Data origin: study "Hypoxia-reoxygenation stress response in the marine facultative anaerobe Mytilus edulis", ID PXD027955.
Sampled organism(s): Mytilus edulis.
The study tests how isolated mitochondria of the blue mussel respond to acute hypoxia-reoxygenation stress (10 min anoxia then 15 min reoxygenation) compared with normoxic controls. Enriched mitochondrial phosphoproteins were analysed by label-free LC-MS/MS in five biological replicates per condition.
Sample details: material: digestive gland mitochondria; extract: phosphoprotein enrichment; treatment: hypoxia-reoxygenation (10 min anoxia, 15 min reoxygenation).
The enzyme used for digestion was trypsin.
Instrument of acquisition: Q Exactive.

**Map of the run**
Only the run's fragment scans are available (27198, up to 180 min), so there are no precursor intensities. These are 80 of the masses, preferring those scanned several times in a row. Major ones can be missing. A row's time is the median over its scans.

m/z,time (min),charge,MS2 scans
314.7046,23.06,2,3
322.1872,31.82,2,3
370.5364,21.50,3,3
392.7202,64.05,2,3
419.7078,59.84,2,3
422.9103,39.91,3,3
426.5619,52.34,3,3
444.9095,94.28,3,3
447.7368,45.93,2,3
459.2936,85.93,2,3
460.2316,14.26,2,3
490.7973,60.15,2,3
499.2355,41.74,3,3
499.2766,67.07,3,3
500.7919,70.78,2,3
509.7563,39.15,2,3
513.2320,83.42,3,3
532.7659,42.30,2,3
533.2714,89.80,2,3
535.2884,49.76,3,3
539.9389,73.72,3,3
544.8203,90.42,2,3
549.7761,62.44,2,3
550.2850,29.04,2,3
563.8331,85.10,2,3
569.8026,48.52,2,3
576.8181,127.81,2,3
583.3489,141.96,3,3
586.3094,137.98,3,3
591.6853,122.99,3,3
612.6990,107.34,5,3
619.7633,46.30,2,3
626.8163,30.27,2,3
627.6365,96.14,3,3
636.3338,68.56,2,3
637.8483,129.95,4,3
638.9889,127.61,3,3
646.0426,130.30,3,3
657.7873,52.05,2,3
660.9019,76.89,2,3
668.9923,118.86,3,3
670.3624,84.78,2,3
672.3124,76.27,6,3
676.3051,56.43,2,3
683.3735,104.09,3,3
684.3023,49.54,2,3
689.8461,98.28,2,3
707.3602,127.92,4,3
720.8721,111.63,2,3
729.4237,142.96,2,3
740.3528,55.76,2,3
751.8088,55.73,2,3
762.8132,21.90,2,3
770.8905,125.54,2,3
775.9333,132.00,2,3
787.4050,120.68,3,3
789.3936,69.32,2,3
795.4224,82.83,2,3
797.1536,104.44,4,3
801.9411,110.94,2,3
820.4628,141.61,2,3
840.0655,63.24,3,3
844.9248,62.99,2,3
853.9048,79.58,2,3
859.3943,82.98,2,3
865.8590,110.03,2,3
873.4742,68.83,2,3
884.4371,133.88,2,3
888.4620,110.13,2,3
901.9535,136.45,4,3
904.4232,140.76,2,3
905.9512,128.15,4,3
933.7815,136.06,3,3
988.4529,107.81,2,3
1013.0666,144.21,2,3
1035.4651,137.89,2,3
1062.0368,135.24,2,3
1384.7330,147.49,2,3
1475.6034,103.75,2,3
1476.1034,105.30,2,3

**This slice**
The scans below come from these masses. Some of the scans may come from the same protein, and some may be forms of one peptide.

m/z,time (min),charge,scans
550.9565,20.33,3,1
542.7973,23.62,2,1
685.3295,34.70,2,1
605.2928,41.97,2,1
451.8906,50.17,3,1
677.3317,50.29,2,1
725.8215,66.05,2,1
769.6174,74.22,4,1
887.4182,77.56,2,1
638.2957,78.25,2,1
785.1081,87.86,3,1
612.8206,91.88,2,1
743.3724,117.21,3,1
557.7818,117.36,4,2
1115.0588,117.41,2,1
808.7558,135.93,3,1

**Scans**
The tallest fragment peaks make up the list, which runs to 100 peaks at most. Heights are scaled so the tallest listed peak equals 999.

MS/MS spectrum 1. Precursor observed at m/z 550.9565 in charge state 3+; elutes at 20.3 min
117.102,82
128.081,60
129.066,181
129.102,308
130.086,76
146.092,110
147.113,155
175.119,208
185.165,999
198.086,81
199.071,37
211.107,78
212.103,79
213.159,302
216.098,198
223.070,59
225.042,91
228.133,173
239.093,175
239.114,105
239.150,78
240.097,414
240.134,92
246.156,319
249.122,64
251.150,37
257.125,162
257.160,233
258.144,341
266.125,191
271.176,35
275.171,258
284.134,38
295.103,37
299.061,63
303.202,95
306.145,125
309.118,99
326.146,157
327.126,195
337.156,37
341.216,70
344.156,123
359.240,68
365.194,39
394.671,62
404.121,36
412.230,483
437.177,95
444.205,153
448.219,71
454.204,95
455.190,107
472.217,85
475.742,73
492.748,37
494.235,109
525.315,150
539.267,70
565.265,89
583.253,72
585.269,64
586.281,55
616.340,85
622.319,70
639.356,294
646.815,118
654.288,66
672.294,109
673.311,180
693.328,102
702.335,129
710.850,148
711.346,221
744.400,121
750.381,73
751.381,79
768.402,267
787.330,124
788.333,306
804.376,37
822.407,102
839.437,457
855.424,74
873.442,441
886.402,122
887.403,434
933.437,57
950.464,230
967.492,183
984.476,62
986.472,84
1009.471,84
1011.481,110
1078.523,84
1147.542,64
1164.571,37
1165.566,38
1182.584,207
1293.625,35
Explained peaks: 129.102 (y1-H2O); 130.086 (y1-NH3); 147.113 (y1); 185.165 (a2); 213.159 (b2); 257.160 (y2-H2O); 258.144 (y2-NH3); 275.171 (y2); 326.146 (int(QQS-H2O)); 341.216 (b3); 344.156 (int(QQS)); 365.194 (int(NLH)); 412.230 (y3); 472.217 (int(QQSQ)); 475.742 (y8-NH3++); 494.235 (int(ENLH)); 525.315 (y4); 639.356 (y5); 646.815 (y11-H2O++); 710.850 (y12-H2O++); 711.346 (y12-NH3++); 750.381 (y6-H2O); 768.402 (y6); 822.407 (y7-NH3); 839.437 (y7); 950.464 (y8-NH3); 967.492 (y8); 1078.523 (y9-NH3); 1164.571 (y10-H2O); 1165.566 (y10-NH3); 1182.584 (y10); 1293.625 (y11-NH3)
Best hit: LVQQSQQAENLHQK, 0.99
From: NBR1 (MEDL_39668, A0A8S3T7U4)

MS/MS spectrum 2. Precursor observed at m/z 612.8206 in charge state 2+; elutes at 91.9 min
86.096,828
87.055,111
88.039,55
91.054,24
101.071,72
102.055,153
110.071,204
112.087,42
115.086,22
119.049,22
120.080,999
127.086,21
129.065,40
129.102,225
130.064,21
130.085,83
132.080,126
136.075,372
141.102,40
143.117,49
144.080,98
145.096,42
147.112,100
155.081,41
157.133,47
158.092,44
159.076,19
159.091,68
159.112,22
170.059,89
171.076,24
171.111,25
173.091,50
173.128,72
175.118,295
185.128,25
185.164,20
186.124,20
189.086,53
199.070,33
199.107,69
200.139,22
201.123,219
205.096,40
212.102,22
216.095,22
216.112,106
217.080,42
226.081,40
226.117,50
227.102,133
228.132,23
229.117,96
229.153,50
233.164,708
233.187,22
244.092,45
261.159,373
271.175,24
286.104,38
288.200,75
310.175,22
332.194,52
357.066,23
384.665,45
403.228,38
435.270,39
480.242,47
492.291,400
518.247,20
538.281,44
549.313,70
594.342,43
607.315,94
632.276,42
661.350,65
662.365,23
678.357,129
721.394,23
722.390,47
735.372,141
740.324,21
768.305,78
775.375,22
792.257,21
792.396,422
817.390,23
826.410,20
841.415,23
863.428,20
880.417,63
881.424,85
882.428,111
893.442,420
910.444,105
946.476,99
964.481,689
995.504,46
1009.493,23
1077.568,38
Explained peaks: 86.096 (L/I immonium); 88.039 (D immonium); 101.071 (int(GA-CO)); 112.087 (R-NH3 immonium); 120.080 (F immonium); 129.065 (int(GA)); 145.096 (int(AT-CO)); 155.081 (int(AT-H2O)); 157.133 (int(LA-CO)); 158.092 (y1-NH3); 159.076 (int(TG)); 173.091 (int(AT)); 175.118 (y1); 185.128 (int(LA)); 205.096 (int(GF)); 216.095 (int(TGG)); 233.164 (a2); 244.092 (int(GAD)); 261.159 (b2); 271.175 (y2-NH3); 288.200 (y2); 332.194 (b3); 435.270 (y3); 492.291 (y4); 607.315 (y5); 678.357 (y6); 735.372 (y7); 775.375 (y8-NH3); 792.396 (y8); 893.442 (y9); 946.476 (y10-H2O); 964.481 (y10); 1077.568 (y11)
Best hit: FLATGGADGFLR, 0.99
From: PREB (MEDL_9199, A0A8S3QFF7)

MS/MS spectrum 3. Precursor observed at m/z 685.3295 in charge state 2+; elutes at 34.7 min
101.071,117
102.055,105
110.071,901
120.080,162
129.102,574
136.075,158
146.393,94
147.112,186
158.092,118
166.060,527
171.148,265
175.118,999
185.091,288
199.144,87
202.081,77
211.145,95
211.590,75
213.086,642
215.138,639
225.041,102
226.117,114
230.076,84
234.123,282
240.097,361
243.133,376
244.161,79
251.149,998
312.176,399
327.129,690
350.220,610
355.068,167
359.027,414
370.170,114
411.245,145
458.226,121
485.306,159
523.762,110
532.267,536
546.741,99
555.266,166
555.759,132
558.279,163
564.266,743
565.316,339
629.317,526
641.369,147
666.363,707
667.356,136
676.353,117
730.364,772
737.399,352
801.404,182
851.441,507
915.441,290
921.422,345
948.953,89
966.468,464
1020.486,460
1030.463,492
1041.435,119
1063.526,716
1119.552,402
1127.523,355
Explained peaks: 102.055 (E immonium); 110.071 (H immonium); 158.092 (y1-NH3); 175.118 (y1); 215.138 (a2); 243.133 (b2); 312.176 (y2); 327.129 (int(PDN)); 411.245 (y3); 458.226 (y8++); 532.267 (y10-CH4SO++); 555.266 (y10-H2O++); 558.279 (y4); 564.266 (y10++); 565.316 (y5-CH4SO); 629.317 (y5); 666.363 (y6-CH4SO); 730.364 (y6); 737.399 (y7-CH4SO); 801.404 (y7); 851.441 (y8-CH4SO); 915.441 (y8); 966.468 (y9-CH4SO); 1030.463 (y9); 1063.526 (y10-CH4SO); 1127.523 (y10)
Best hit: LEPDNATAM[+15.9949]VHR, 0.99
From: TOM70 (MEDL_47687, A0A8S3U2T2)

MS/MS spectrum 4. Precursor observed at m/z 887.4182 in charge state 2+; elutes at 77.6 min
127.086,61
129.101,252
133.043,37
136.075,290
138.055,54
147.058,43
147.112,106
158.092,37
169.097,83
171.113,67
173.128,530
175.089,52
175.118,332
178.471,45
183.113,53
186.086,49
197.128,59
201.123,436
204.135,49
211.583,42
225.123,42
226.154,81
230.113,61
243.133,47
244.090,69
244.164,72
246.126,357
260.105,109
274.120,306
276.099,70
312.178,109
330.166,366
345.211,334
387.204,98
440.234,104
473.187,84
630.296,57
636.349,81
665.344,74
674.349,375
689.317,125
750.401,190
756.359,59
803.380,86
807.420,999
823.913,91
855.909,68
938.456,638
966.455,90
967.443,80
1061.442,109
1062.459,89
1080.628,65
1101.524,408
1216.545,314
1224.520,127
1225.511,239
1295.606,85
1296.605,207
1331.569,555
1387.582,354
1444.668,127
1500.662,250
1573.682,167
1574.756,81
Explained peaks: no ion series assigned
Best hit: no confident match

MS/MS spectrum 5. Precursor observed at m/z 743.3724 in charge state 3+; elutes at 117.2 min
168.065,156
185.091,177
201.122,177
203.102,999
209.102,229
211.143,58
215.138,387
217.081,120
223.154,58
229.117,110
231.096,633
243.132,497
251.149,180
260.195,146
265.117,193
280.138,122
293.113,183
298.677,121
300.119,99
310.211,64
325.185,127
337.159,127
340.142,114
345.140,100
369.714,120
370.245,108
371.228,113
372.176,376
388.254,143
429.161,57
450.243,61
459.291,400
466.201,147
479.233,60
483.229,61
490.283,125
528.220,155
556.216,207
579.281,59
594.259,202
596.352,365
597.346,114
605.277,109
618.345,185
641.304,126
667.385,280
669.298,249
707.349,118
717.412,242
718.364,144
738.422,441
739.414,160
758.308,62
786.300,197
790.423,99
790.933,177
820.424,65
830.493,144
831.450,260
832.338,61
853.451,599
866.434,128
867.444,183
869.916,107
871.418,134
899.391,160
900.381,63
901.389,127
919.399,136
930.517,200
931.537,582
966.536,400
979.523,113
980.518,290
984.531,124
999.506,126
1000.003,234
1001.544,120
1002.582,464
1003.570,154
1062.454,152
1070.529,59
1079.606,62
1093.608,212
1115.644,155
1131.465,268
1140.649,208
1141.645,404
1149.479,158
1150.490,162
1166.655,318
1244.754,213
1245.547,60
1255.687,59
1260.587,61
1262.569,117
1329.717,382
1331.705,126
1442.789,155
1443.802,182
Explained peaks: 203.102 (a2); 231.096 (b2); 260.195 (y2); 280.138 (int(AAH)); 298.677 (y5++); 300.119 (b3-H2O); 337.159 (int(HAQ)); 340.142 (int(MAH)); 369.714 (y7++); 370.245 (y3-H2O); 371.228 (y3-NH3); 388.254 (y3); 429.161 (b4-H2O); 450.243 (int(HAQL)); 459.291 (y4); 596.352 (y5); 667.385 (y6); 738.422 (y7); 758.308 (a7); 786.300 (b7); 790.423 (y14++); 853.451 (y8); 899.391 (b8); 966.536 (y9); 999.506 (y18++); 1000.003 (y18++ isotope); 1062.454 (b9); 1079.606 (y10); 1131.465 (b10-H2O); 1149.479 (b10); 1150.490 (b10 isotope); 1166.655 (y11); 1262.569 (b11); 1329.717 (y12); 1442.789 (y13); 1443.802 (y13 isotope)
Best hit: TESEMAHLYSLLDAAHAQLK, 0.99
From: TOM70 (MEDL_47687, A0A8S3U2T2)
Probably mixed in: TENPLVLIDEVDK (2+, m/z 742.90): 345.140 (b3); 605.277 (y5); 718.364 (y6); 1140.649 (y10)

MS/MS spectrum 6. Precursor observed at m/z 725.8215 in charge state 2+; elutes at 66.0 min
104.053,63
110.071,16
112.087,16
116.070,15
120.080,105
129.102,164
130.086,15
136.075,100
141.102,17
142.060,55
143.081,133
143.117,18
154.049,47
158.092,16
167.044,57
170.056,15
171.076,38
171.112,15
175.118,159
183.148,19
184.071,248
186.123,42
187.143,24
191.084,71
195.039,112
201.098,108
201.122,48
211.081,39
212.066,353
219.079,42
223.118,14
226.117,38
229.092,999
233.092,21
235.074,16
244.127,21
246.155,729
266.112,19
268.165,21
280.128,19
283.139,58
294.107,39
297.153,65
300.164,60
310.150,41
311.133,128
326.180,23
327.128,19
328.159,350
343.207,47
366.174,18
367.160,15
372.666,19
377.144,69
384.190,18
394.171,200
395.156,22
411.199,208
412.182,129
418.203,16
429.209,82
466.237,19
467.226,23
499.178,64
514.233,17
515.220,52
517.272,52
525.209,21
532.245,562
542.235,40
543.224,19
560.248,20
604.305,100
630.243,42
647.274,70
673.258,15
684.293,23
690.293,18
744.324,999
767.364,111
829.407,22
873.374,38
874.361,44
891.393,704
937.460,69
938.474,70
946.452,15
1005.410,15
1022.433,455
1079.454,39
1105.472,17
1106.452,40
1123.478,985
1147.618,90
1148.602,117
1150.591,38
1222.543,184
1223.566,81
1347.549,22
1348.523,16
Explained peaks: 104.053 (M immonium); 112.087 (R-NH3 immonium); 120.080 (F immonium); 158.092 (y1-NH3); 175.118 (y1); 201.098 (a2); 201.122 (int(VT)); 211.081 (b2-H2O); 212.066 (b2-NH3); 229.092 (b2); 233.092 (int(TM)); 246.155 (y2); 300.164 (a3); 310.150 (b3-H2O); 311.133 (b3-NH3); 327.128 (int(PDN)); 328.159 (b3); 372.666 (y7++); 411.199 (b4-H2O); 412.182 (b4-NH3); 418.203 (y4); 429.209 (b4); 499.178 (int(PDNGD)); 514.233 (y5-H2O); 515.220 (y5-NH3); 532.245 (y5); 542.235 (b5-H2O); 543.224 (b5-NH3); 560.248 (b5); 630.243 (y6-NH3); 647.274 (y6); 690.293 (b6-NH3); 744.324 (y7); 873.374 (y8-H2O); 874.361 (y8-NH3); 891.393 (y8); 1005.410 (y9-NH3); 1022.433 (y9); 1105.472 (y10-H2O); 1106.452 (y10-NH3); 1123.478 (y10); 1222.543 (y11)
Best hit: NNVTMFPDNGDAR, 0.99
From: TOM70 (MEDL_47687, A0A8S3U2T2)

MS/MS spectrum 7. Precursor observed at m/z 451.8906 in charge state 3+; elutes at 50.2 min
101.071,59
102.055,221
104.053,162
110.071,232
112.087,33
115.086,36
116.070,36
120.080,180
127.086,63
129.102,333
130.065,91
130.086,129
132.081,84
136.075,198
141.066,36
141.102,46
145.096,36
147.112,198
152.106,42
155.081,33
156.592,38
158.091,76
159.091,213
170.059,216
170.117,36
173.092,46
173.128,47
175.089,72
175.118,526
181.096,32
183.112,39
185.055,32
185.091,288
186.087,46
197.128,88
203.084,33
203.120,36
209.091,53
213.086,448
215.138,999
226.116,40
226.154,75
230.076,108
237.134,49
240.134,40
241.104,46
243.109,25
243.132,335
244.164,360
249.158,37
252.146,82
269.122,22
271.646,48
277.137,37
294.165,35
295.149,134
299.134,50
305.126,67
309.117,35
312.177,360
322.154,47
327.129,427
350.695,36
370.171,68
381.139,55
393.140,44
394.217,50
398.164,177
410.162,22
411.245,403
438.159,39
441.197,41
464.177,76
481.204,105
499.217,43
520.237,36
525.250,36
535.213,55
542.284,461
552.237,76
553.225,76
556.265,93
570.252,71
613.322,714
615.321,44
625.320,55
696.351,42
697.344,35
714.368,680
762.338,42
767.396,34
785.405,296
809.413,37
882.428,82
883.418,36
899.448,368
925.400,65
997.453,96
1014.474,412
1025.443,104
Against scan 3, this peptide measures about 15.99 Da lighter. Shared peaks include that scan's b2, y1, y2 and y3. Moved by the same mass: scan 3's y4 to 542.284, y5 to 613.322, y6 to 714.368, y7 to 785.405, y8 to 899.448.
Explained peaks: 102.055 (E immonium); 104.053 (M immonium); 110.071 (H immonium); 112.087 (R-NH3 immonium); 145.096 (int(AT-CO)); 155.081 (int(AT-H2O)); 156.592 (y2++); 158.091 (y1-NH3); 173.092 (int(AT)); 175.089 (int(AM-CO)); 175.118 (y1); 185.091 (int(PD-CO)); 186.087 (int(NA)); 203.084 (int(AM)); 213.086 (int(PD)); 215.138 (a2); 230.076 (int(DN)); 237.134 (int(VH)); 243.132 (b2); 271.646 (y4++); 294.165 (y2-H2O); 295.149 (y2-NH3); 312.177 (y2); 327.129 (int(PDN)); 394.217 (y3-NH3); 398.164 (int(PDNA)); 411.245 (y3); 542.284 (y4); 556.265 (y10++); 570.252 (int(PDNATA)); 613.322 (y5); 696.351 (y6-H2O); 697.344 (y6-NH3); 714.368 (y6); 767.396 (y7-H2O); 785.405 (y7); 882.428 (y8-NH3); 899.448 (y8); 925.400 (b9-H2O); 997.453 (y9-NH3); 1014.474 (y9)
Best hit: LEPDNATAMVHR, 0.99
From: TOM70 (MEDL_47687, A0A8S3U2T2)

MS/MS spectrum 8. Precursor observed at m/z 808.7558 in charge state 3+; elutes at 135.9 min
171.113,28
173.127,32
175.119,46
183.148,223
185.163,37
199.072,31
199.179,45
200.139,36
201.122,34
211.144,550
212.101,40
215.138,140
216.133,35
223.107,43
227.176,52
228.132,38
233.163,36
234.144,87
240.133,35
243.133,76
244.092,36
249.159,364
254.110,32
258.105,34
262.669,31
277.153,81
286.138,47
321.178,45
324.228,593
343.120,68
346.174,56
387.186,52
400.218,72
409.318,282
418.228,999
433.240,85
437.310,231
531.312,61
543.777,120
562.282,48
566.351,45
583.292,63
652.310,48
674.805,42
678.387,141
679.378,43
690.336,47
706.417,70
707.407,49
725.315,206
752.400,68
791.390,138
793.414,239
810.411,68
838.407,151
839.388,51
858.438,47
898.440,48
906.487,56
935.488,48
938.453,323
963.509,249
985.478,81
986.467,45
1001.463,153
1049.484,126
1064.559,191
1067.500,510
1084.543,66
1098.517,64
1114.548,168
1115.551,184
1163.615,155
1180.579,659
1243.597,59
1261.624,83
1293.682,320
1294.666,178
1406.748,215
Explained peaks: 216.133 (y2-H2O); 234.144 (y2); 249.159 (a2); 277.153 (b2); 286.138 (int(GLD)); 321.178 (y3); 346.174 (b3-H2O); 387.186 (int(VSEA)); 400.218 (y4-H2O); 418.228 (y4); 531.312 (y5); 678.387 (y6); 793.414 (y7); 906.487 (y8); 938.453 (b17-H2O++); 963.509 (y9); 1001.463 (b9); 1064.559 (y10); 1114.548 (b10); 1115.551 (b10 isotope); 1163.615 (y11); 1243.597 (b11-H2O); 1261.624 (b11); 1293.682 (y12-NH3); 1406.748 (y13-NH3)
Best hit: LYSVSEAHNIFVTGLDFLPSSK, 0.99
From: PREB (MEDL_9199, A0A8S3QFF7)
Probably mixed in: LPLIIEFTQESAQK (2+, m/z 808.95): 211.144 (b2); 324.228 (b3); 433.240 (y4); 437.310 (b4); 562.282 (y5); 690.336 (y6); 791.390 (y7); 1067.500 (y9); 1180.579 (y10)

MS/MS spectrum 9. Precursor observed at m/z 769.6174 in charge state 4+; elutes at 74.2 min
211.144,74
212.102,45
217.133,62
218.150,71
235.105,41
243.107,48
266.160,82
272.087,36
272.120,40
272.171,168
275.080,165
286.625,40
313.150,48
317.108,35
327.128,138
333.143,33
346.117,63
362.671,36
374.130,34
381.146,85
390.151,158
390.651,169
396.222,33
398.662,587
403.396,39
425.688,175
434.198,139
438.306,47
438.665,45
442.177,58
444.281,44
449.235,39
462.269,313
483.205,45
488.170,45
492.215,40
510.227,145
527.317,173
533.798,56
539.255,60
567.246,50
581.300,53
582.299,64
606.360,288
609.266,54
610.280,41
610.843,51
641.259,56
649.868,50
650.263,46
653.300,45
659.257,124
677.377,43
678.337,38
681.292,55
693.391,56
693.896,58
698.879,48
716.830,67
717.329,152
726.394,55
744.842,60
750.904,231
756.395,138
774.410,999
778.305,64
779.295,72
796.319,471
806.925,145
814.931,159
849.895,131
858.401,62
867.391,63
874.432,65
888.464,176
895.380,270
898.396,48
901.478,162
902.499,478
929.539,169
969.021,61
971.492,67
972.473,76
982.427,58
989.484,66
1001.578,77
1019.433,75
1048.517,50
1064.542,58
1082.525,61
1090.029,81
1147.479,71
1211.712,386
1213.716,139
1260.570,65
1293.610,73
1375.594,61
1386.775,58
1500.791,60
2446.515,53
Explained peaks: 211.144 (int(PL)); 212.102 (int(PN)); 218.150 (y2); 266.160 (b2); 313.150 (int(PNT)); 317.108 (int(NSD)); 390.151 (b7-NH3++); 390.651 (b7-NH3++ isotope); 398.662 (b7++); 438.306 (int(PLVK)); 462.269 (y4); 483.205 (b9-NH3++); 492.215 (b4-H2O); 510.227 (b4); 539.255 (a5); 567.246 (b5); 606.360 (y11++); 641.259 (b12-NH3++); 649.868 (y12++); 653.300 (a6); 681.292 (b6); 693.391 (y13++); 693.896 (y13++ isotope); 750.904 (y14++); 756.395 (y7-H2O); 774.410 (y7); 778.305 (b7-H2O); 779.295 (b7-NH3); 796.319 (b7); 814.931 (y15++); 867.391 (a8); 888.464 (y16++); 895.380 (b8); 902.499 (y8); 982.427 (b9); 989.484 (y18++); 1001.578 (y9); 1090.029 (y20++); 1211.712 (y11); 1500.791 (y14)
Best hit: HKEDGNDVSNSDFQDSSPLVKPNTPFAK via the M+2 peak, 0.90; else HKEDGNDVSN[+0.9840]SDFQDSSPLVKPNTPFAK via the M+1 peak, 0.10
The extra dalton could be deamidation or an isotope peak.
From: Anion exchange protein (MEDL_18533, A0A8S3R493)

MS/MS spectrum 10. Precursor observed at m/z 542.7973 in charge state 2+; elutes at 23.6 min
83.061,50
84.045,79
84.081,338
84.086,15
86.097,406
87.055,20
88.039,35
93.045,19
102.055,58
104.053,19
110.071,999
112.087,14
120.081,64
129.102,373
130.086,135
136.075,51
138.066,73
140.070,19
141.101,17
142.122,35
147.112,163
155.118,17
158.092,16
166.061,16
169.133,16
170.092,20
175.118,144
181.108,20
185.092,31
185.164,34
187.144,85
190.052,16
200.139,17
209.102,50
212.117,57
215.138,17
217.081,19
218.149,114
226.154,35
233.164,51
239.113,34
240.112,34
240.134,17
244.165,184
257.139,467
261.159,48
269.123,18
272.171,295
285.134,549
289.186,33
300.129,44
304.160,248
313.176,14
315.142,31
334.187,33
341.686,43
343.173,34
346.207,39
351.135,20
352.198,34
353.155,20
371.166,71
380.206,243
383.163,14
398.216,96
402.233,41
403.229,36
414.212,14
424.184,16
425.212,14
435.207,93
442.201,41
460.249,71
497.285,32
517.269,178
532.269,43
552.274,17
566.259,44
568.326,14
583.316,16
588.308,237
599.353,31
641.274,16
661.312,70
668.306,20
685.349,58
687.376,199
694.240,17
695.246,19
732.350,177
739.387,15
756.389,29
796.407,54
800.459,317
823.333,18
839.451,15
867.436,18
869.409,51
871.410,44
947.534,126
Explained peaks: 84.081 (K-NH3 immonium); 86.097 (L/I immonium); 110.071 (H immonium); 120.081 (F immonium); 129.102 (y1-H2O); 130.086 (y1-NH3); 147.112 (y1); 200.139 (y2-H2O); 218.149 (y2); 233.164 (int(FI-CO)); 257.139 (a2); 261.159 (int(FI)); 285.134 (b2); 289.186 (y3); 313.176 (b6++); 341.686 (b7++); 346.207 (y4); 380.206 (b3-H2O); 398.216 (b3); 403.229 (y5); 460.249 (y6); 497.285 (b4); 517.269 (y7); 568.326 (b5); 588.308 (y8); 687.376 (y9); 739.387 (b8); 796.407 (b9); 800.459 (y10); 839.451 (a10); 867.436 (b10); 947.534 (y11)
Best hit: HFIVAGGGGAAK, 0.99
From: PREB (MEDL_9199, A0A8S3QFF7)

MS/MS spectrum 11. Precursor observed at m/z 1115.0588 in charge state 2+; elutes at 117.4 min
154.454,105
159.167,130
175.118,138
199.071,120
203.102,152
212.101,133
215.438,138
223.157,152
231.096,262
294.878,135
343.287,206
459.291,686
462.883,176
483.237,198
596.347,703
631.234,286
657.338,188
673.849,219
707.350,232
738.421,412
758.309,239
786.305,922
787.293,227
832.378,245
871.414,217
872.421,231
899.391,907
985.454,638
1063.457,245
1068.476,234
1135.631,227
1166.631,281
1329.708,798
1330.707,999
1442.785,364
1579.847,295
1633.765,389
Explained peaks: 203.102 (a2); 231.096 (b2); 459.291 (y4); 596.347 (y5); 631.234 (b6-H2O); 738.421 (y7); 758.309 (a7); 786.305 (b7); 899.391 (b8); 1329.708 (y12); 1330.707 (y12 isotope); 1442.785 (y13); 1579.847 (y14)
Best hit: TESEMAHLYSLLDAAHAQLK via the M+1 peak, 0.90
From: TOM70 (MEDL_47687, A0A8S3U2T2)

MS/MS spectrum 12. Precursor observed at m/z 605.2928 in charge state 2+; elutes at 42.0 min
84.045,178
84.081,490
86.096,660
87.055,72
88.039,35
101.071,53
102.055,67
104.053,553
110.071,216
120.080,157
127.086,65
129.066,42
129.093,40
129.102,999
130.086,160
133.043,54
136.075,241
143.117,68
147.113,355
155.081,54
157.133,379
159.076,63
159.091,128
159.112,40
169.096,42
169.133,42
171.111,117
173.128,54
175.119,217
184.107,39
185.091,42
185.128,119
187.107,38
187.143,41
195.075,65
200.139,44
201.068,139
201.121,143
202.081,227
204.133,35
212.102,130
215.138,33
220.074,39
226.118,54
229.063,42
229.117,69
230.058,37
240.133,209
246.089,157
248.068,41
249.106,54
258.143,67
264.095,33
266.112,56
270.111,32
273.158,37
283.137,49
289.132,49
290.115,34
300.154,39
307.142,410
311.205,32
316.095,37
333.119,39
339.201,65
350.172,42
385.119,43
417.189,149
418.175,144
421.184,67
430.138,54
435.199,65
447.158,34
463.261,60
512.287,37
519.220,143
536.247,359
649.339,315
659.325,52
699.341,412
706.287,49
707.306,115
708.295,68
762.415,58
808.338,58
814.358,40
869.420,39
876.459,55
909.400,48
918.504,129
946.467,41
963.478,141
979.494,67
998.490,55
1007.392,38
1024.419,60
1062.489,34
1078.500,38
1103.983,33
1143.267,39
Explained peaks: 84.045 (Q-NH3 immonium); 84.081 (K-NH3 immonium); 86.096 (L/I immonium); 87.055 (N immonium); 101.071 (Q immonium); 104.053 (M immonium); 129.102 (y1-H2O); 130.086 (y1-NH3); 133.043 (C(cam) immonium); 147.113 (y1); 229.063 (b2-NH3); 246.089 (b2); 289.132 (y2-H2O); 290.115 (y2-NH3); 307.142 (y2); 316.095 (b3-NH3); 333.119 (b3); 417.189 (y3-H2O); 418.175 (y3-NH3); 430.138 (b4-NH3); 435.199 (y3); 447.158 (b4); 519.220 (y4-NH3); 536.247 (y4); 649.339 (y5); 762.415 (y6); 876.459 (y7); 946.467 (y8-NH3); 963.478 (y8)
Best hit: MNSNIITQC[+57.0215]K via the M+1 peak, 0.99
From: Anion exchange protein (MEDL_18533, A0A8S3R493)

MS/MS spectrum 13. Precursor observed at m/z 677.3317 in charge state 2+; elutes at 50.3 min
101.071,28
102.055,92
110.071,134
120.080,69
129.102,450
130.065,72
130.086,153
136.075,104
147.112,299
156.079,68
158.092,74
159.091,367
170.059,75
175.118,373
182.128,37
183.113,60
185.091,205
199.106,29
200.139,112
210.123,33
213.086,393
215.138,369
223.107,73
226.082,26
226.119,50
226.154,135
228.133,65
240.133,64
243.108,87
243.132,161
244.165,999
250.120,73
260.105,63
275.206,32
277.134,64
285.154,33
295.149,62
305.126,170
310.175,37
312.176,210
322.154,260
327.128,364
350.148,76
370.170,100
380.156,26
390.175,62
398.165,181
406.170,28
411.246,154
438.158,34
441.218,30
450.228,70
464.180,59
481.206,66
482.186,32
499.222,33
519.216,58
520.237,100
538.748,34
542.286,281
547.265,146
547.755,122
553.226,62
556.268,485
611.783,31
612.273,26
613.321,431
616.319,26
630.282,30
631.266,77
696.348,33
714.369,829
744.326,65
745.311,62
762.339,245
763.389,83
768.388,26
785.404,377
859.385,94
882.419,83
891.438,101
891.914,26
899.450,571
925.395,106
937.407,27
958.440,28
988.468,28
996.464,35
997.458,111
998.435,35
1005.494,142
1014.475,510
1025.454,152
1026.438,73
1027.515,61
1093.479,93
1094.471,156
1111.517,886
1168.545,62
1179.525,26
The same neutral mass as scan 7, in a different charge state and at about the same time. Shared peaks include scan 7's y3, y4, y5, y6, y7, y8, y9 and y10++.
Explained peaks: 102.055 (E immonium); 110.071 (H immonium); 158.092 (y1-NH3); 175.118 (y1); 185.091 (int(PD-CO)); 213.086 (int(PD)); 215.138 (a2); 243.132 (b2); 295.149 (y2-NH3); 312.176 (y2); 327.128 (int(PDN)); 398.165 (int(PDNA)); 411.246 (y3); 441.218 (y8-H2O++); 450.228 (y8++); 499.222 (y9-NH3++); 542.286 (y4); 547.265 (y10-H2O++); 547.755 (y10-NH3++); 556.268 (y10++); 611.783 (y11-H2O++); 612.273 (y11-NH3++); 613.321 (y5); 714.369 (y6); 768.388 (y7-NH3); 785.404 (y7); 882.419 (y8-NH3); 899.450 (y8); 925.395 (b9-H2O); 996.464 (y9-H2O); 997.458 (y9-NH3); 1014.475 (y9); 1025.454 (b10-NH3); 1111.517 (y10)
Best hit: LEPDNATAMVHR, 0.99
From: TOM70 (MEDL_47687, A0A8S3U2T2)

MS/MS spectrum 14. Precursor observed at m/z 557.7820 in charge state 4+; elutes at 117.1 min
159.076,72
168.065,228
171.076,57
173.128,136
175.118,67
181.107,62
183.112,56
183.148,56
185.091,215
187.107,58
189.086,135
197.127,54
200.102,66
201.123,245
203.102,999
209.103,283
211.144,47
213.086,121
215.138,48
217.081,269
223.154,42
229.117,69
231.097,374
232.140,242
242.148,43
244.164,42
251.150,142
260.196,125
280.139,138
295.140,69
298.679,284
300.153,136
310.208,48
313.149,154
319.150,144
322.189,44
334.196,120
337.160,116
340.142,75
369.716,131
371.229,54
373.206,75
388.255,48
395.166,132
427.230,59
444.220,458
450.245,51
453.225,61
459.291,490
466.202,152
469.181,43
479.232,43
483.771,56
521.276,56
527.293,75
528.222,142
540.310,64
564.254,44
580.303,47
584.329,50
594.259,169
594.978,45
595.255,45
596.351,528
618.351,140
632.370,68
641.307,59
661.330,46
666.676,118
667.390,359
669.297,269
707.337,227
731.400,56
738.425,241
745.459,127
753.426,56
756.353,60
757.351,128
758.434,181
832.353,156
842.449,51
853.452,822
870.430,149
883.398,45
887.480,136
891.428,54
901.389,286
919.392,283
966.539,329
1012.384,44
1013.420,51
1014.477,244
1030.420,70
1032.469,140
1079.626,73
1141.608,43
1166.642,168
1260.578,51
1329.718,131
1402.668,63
Same neutral mass as scan 5, in a different charge state and at about the same time. Shared peaks include that scan's y6, y7, y7++, y8, y9, y10, y11 and y12.
Explained peaks: 173.128 (int(SL-CO)); 181.107 (int(AH-CO)); 183.112 (int(SL-H2O)); 189.086 (int(ES-CO)); 200.102 (int(AQ)); 201.123 (int(SL)); 203.102 (a2); 209.103 (int(AH)); 213.086 (b2-H2O); 217.081 (int(ES)); 223.154 (int(HL-CO)); 229.117 (int(LD)); 231.097 (b2); 242.148 (int(QL)); 251.150 (int(HL)); 260.196 (y2); 280.139 (int(AAH)); 298.679 (y5++); 300.153 (int(LDA)); 322.189 (int(AHL)); 334.196 (y6++); 337.160 (int(HAQ)); 340.142 (int(MAH)); 369.716 (y7++); 371.229 (y3-NH3); 388.255 (y3); 395.166 (int(DAAH)); 427.230 (y8++); 450.245 (int(HAQL)); 453.225 (int(MAHL)); 459.291 (y4); 483.771 (y9++); 527.293 (y14+++); 540.310 (y10++); 596.351 (y5); 666.676 (y18+++); 667.390 (y6); 738.425 (y7); 853.452 (y8); 966.539 (y9); 1079.626 (y10); 1166.642 (y11); 1329.718 (y12)
Best hit: TESEMAHLYSLLDAAHAQLK, 0.99
From: TOM70 (MEDL_47687, A0A8S3U2T2)

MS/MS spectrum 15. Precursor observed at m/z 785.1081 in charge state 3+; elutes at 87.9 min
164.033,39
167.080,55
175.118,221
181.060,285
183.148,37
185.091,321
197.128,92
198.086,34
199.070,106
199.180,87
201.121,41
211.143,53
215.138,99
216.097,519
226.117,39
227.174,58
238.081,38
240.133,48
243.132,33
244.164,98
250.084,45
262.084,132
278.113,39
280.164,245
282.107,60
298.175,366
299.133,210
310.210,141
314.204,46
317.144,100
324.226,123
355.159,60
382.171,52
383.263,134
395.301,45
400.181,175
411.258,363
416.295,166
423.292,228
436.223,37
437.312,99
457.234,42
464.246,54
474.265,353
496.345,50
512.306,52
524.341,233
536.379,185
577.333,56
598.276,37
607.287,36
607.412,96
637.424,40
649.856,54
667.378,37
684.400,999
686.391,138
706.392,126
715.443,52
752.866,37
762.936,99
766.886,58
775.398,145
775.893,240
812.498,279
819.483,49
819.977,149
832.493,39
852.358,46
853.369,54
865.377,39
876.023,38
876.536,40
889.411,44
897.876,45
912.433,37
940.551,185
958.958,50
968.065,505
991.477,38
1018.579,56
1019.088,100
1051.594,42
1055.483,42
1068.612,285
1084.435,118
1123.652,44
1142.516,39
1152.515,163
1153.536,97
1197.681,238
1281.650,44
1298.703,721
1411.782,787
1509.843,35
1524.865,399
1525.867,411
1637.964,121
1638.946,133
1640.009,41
Explained peaks: 167.080 (int(PS-H2O)); 175.118 (y1); 183.148 (int(PL-CO)); 185.091 (int(PS)); 197.128 (int(IT-H2O)); 198.086 (b2-H2O); 199.070 (b2-NH3); 199.180 (int(LL-CO)); 201.121 (int(SL)); 211.143 (int(PL)); 215.138 (int(IT)); 216.097 (b2); 227.174 (int(LL)); 280.164 (int(PSL-H2O)); 298.175 (int(PSL)); 299.133 (b3-H2O); 314.204 (int(SLL)); 317.144 (b3); 400.181 (b4-H2O); 411.258 (int(PSLL)); 457.234 (y4-NH3); 474.265 (y4); 524.341 (int(PSLLI)); 637.424 (int(PSLLII)); 649.856 (y11++); 667.378 (y6-NH3); 684.400 (y6); 706.392 (y12++); 762.936 (y13++); 812.498 (y7); 819.483 (y14++); 819.977 (y14++ isotope); 876.023 (y15++); 940.551 (y8); 968.065 (y17++); 1018.579 (y18++); 1019.088 (y18++ isotope); 1051.594 (y9-NH3); 1068.612 (y9); 1298.703 (y11); 1411.782 (y12); 1524.865 (y13); 1525.867 (y13 isotope); 1637.964 (y14)
Best hit: SQTTPSLLIITEQQKPLPTTR via the M+1 peak, 0.99
From: a variant or close relative of NOTCH3 (MEDL_51321, A0A8S3U9R7)

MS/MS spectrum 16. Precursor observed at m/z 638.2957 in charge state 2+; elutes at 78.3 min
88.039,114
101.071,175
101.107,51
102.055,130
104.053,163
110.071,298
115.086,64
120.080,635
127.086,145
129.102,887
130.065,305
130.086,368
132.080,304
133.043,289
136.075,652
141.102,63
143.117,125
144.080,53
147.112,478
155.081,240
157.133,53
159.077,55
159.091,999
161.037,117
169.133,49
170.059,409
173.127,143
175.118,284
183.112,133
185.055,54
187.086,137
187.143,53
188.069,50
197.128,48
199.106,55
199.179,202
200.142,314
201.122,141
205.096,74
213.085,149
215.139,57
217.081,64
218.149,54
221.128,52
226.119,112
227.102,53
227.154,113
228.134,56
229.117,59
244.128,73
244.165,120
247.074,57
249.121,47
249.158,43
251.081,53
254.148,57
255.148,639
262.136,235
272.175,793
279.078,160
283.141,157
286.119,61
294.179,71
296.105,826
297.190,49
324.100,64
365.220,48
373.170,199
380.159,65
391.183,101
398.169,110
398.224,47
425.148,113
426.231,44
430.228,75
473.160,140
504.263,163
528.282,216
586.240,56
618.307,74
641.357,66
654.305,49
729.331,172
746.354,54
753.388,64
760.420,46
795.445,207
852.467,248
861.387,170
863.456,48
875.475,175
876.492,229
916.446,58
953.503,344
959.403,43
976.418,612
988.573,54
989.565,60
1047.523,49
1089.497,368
Explained peaks: 88.039 (D immonium); 101.071 (Q immonium); 101.107 (K immonium); 102.055 (E immonium); 129.102 (y1-H2O); 130.086 (y1-NH3); 147.112 (y1); 159.091 (W immonium); 244.128 (y2-H2O); 262.136 (y2); 272.175 (a2); 373.170 (y3-H2O); 391.183 (y3); 473.160 (int(DDQN)); 504.263 (y4); 618.307 (y5); 729.331 (y6-NH3); 746.354 (y6); 861.387 (y7); 959.403 (y8-NH3); 976.418 (y8); 1089.497 (y9)
Best hit: WLDDQNLEDK, 0.99
From: a variant or close relative of Anion exchange protein (MEDL_18533, A0A8S3R493)

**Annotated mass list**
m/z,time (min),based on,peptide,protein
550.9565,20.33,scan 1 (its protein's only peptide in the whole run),LVQQSQQAENLHQK,NBR1 (A0A8S3T7U4) (rests on one peptide)
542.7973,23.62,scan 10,HFIVAGGGGAAK,PREB (A0A8S3QFF7)
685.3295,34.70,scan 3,LEPDNATAM[+15.9949]VHR,TOM70 (A0A8S3U2T2)
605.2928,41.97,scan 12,MNSNIITQC[+57.0215]K via the M+1 peak,Anion exchange protein (A0A8S3R493)
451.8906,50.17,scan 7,LEPDNATAMVHR,TOM70 (A0A8S3U2T2)
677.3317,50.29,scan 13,LEPDNATAMVHR,TOM70 (A0A8S3U2T2)
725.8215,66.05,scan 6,NNVTMFPDNGDAR,TOM70 (A0A8S3U2T2)
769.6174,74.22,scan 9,HKEDGNDVSNSDFQDSSPLVKPNTPFAK via the M+2 peak,Anion exchange protein (A0A8S3R493)
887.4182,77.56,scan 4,no label,-
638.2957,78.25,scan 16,WLDDQNLEDK,a variant or close relative of Anion exchange protein (A0A8S3R493)
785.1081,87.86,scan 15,SQTTPSLLIITEQQKPLPTTR via the M+1 peak,a variant or close relative of NOTCH3 (A0A8S3U9R7)
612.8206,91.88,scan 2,FLATGGADGFLR,PREB (A0A8S3QFF7)
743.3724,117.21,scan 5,TESEMAHLYSLLDAAHAQLK,TOM70 (A0A8S3U2T2)
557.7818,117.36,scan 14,TESEMAHLYSLLDAAHAQLK,TOM70 (A0A8S3U2T2)
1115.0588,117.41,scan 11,TESEMAHLYSLLDAAHAQLK via the M+1 peak,TOM70 (A0A8S3U2T2)
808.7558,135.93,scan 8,LYSVSEAHNIFVTGLDFLPSSK,PREB (A0A8S3QFF7)

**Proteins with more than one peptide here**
- Scans 2, 8 and 10: 3 peptides of PREB (MEDL_9199, A0A8S3QFF7). These scans cover residues 27-38, 166-177 and 330-351 of its 409 residues.
- Scans 3, 5, 6, 7, 11, 13 and 14: 3 peptides of TOM70 (MEDL_47687, A0A8S3U2T2). These scans cover residues 268-280, 306-317 and 378-397 of its 415 residues.
- Scans 9, 12 and 16: 3 peptides of Anion exchange protein (MEDL_18533, A0A8S3R493) or of its close relatives.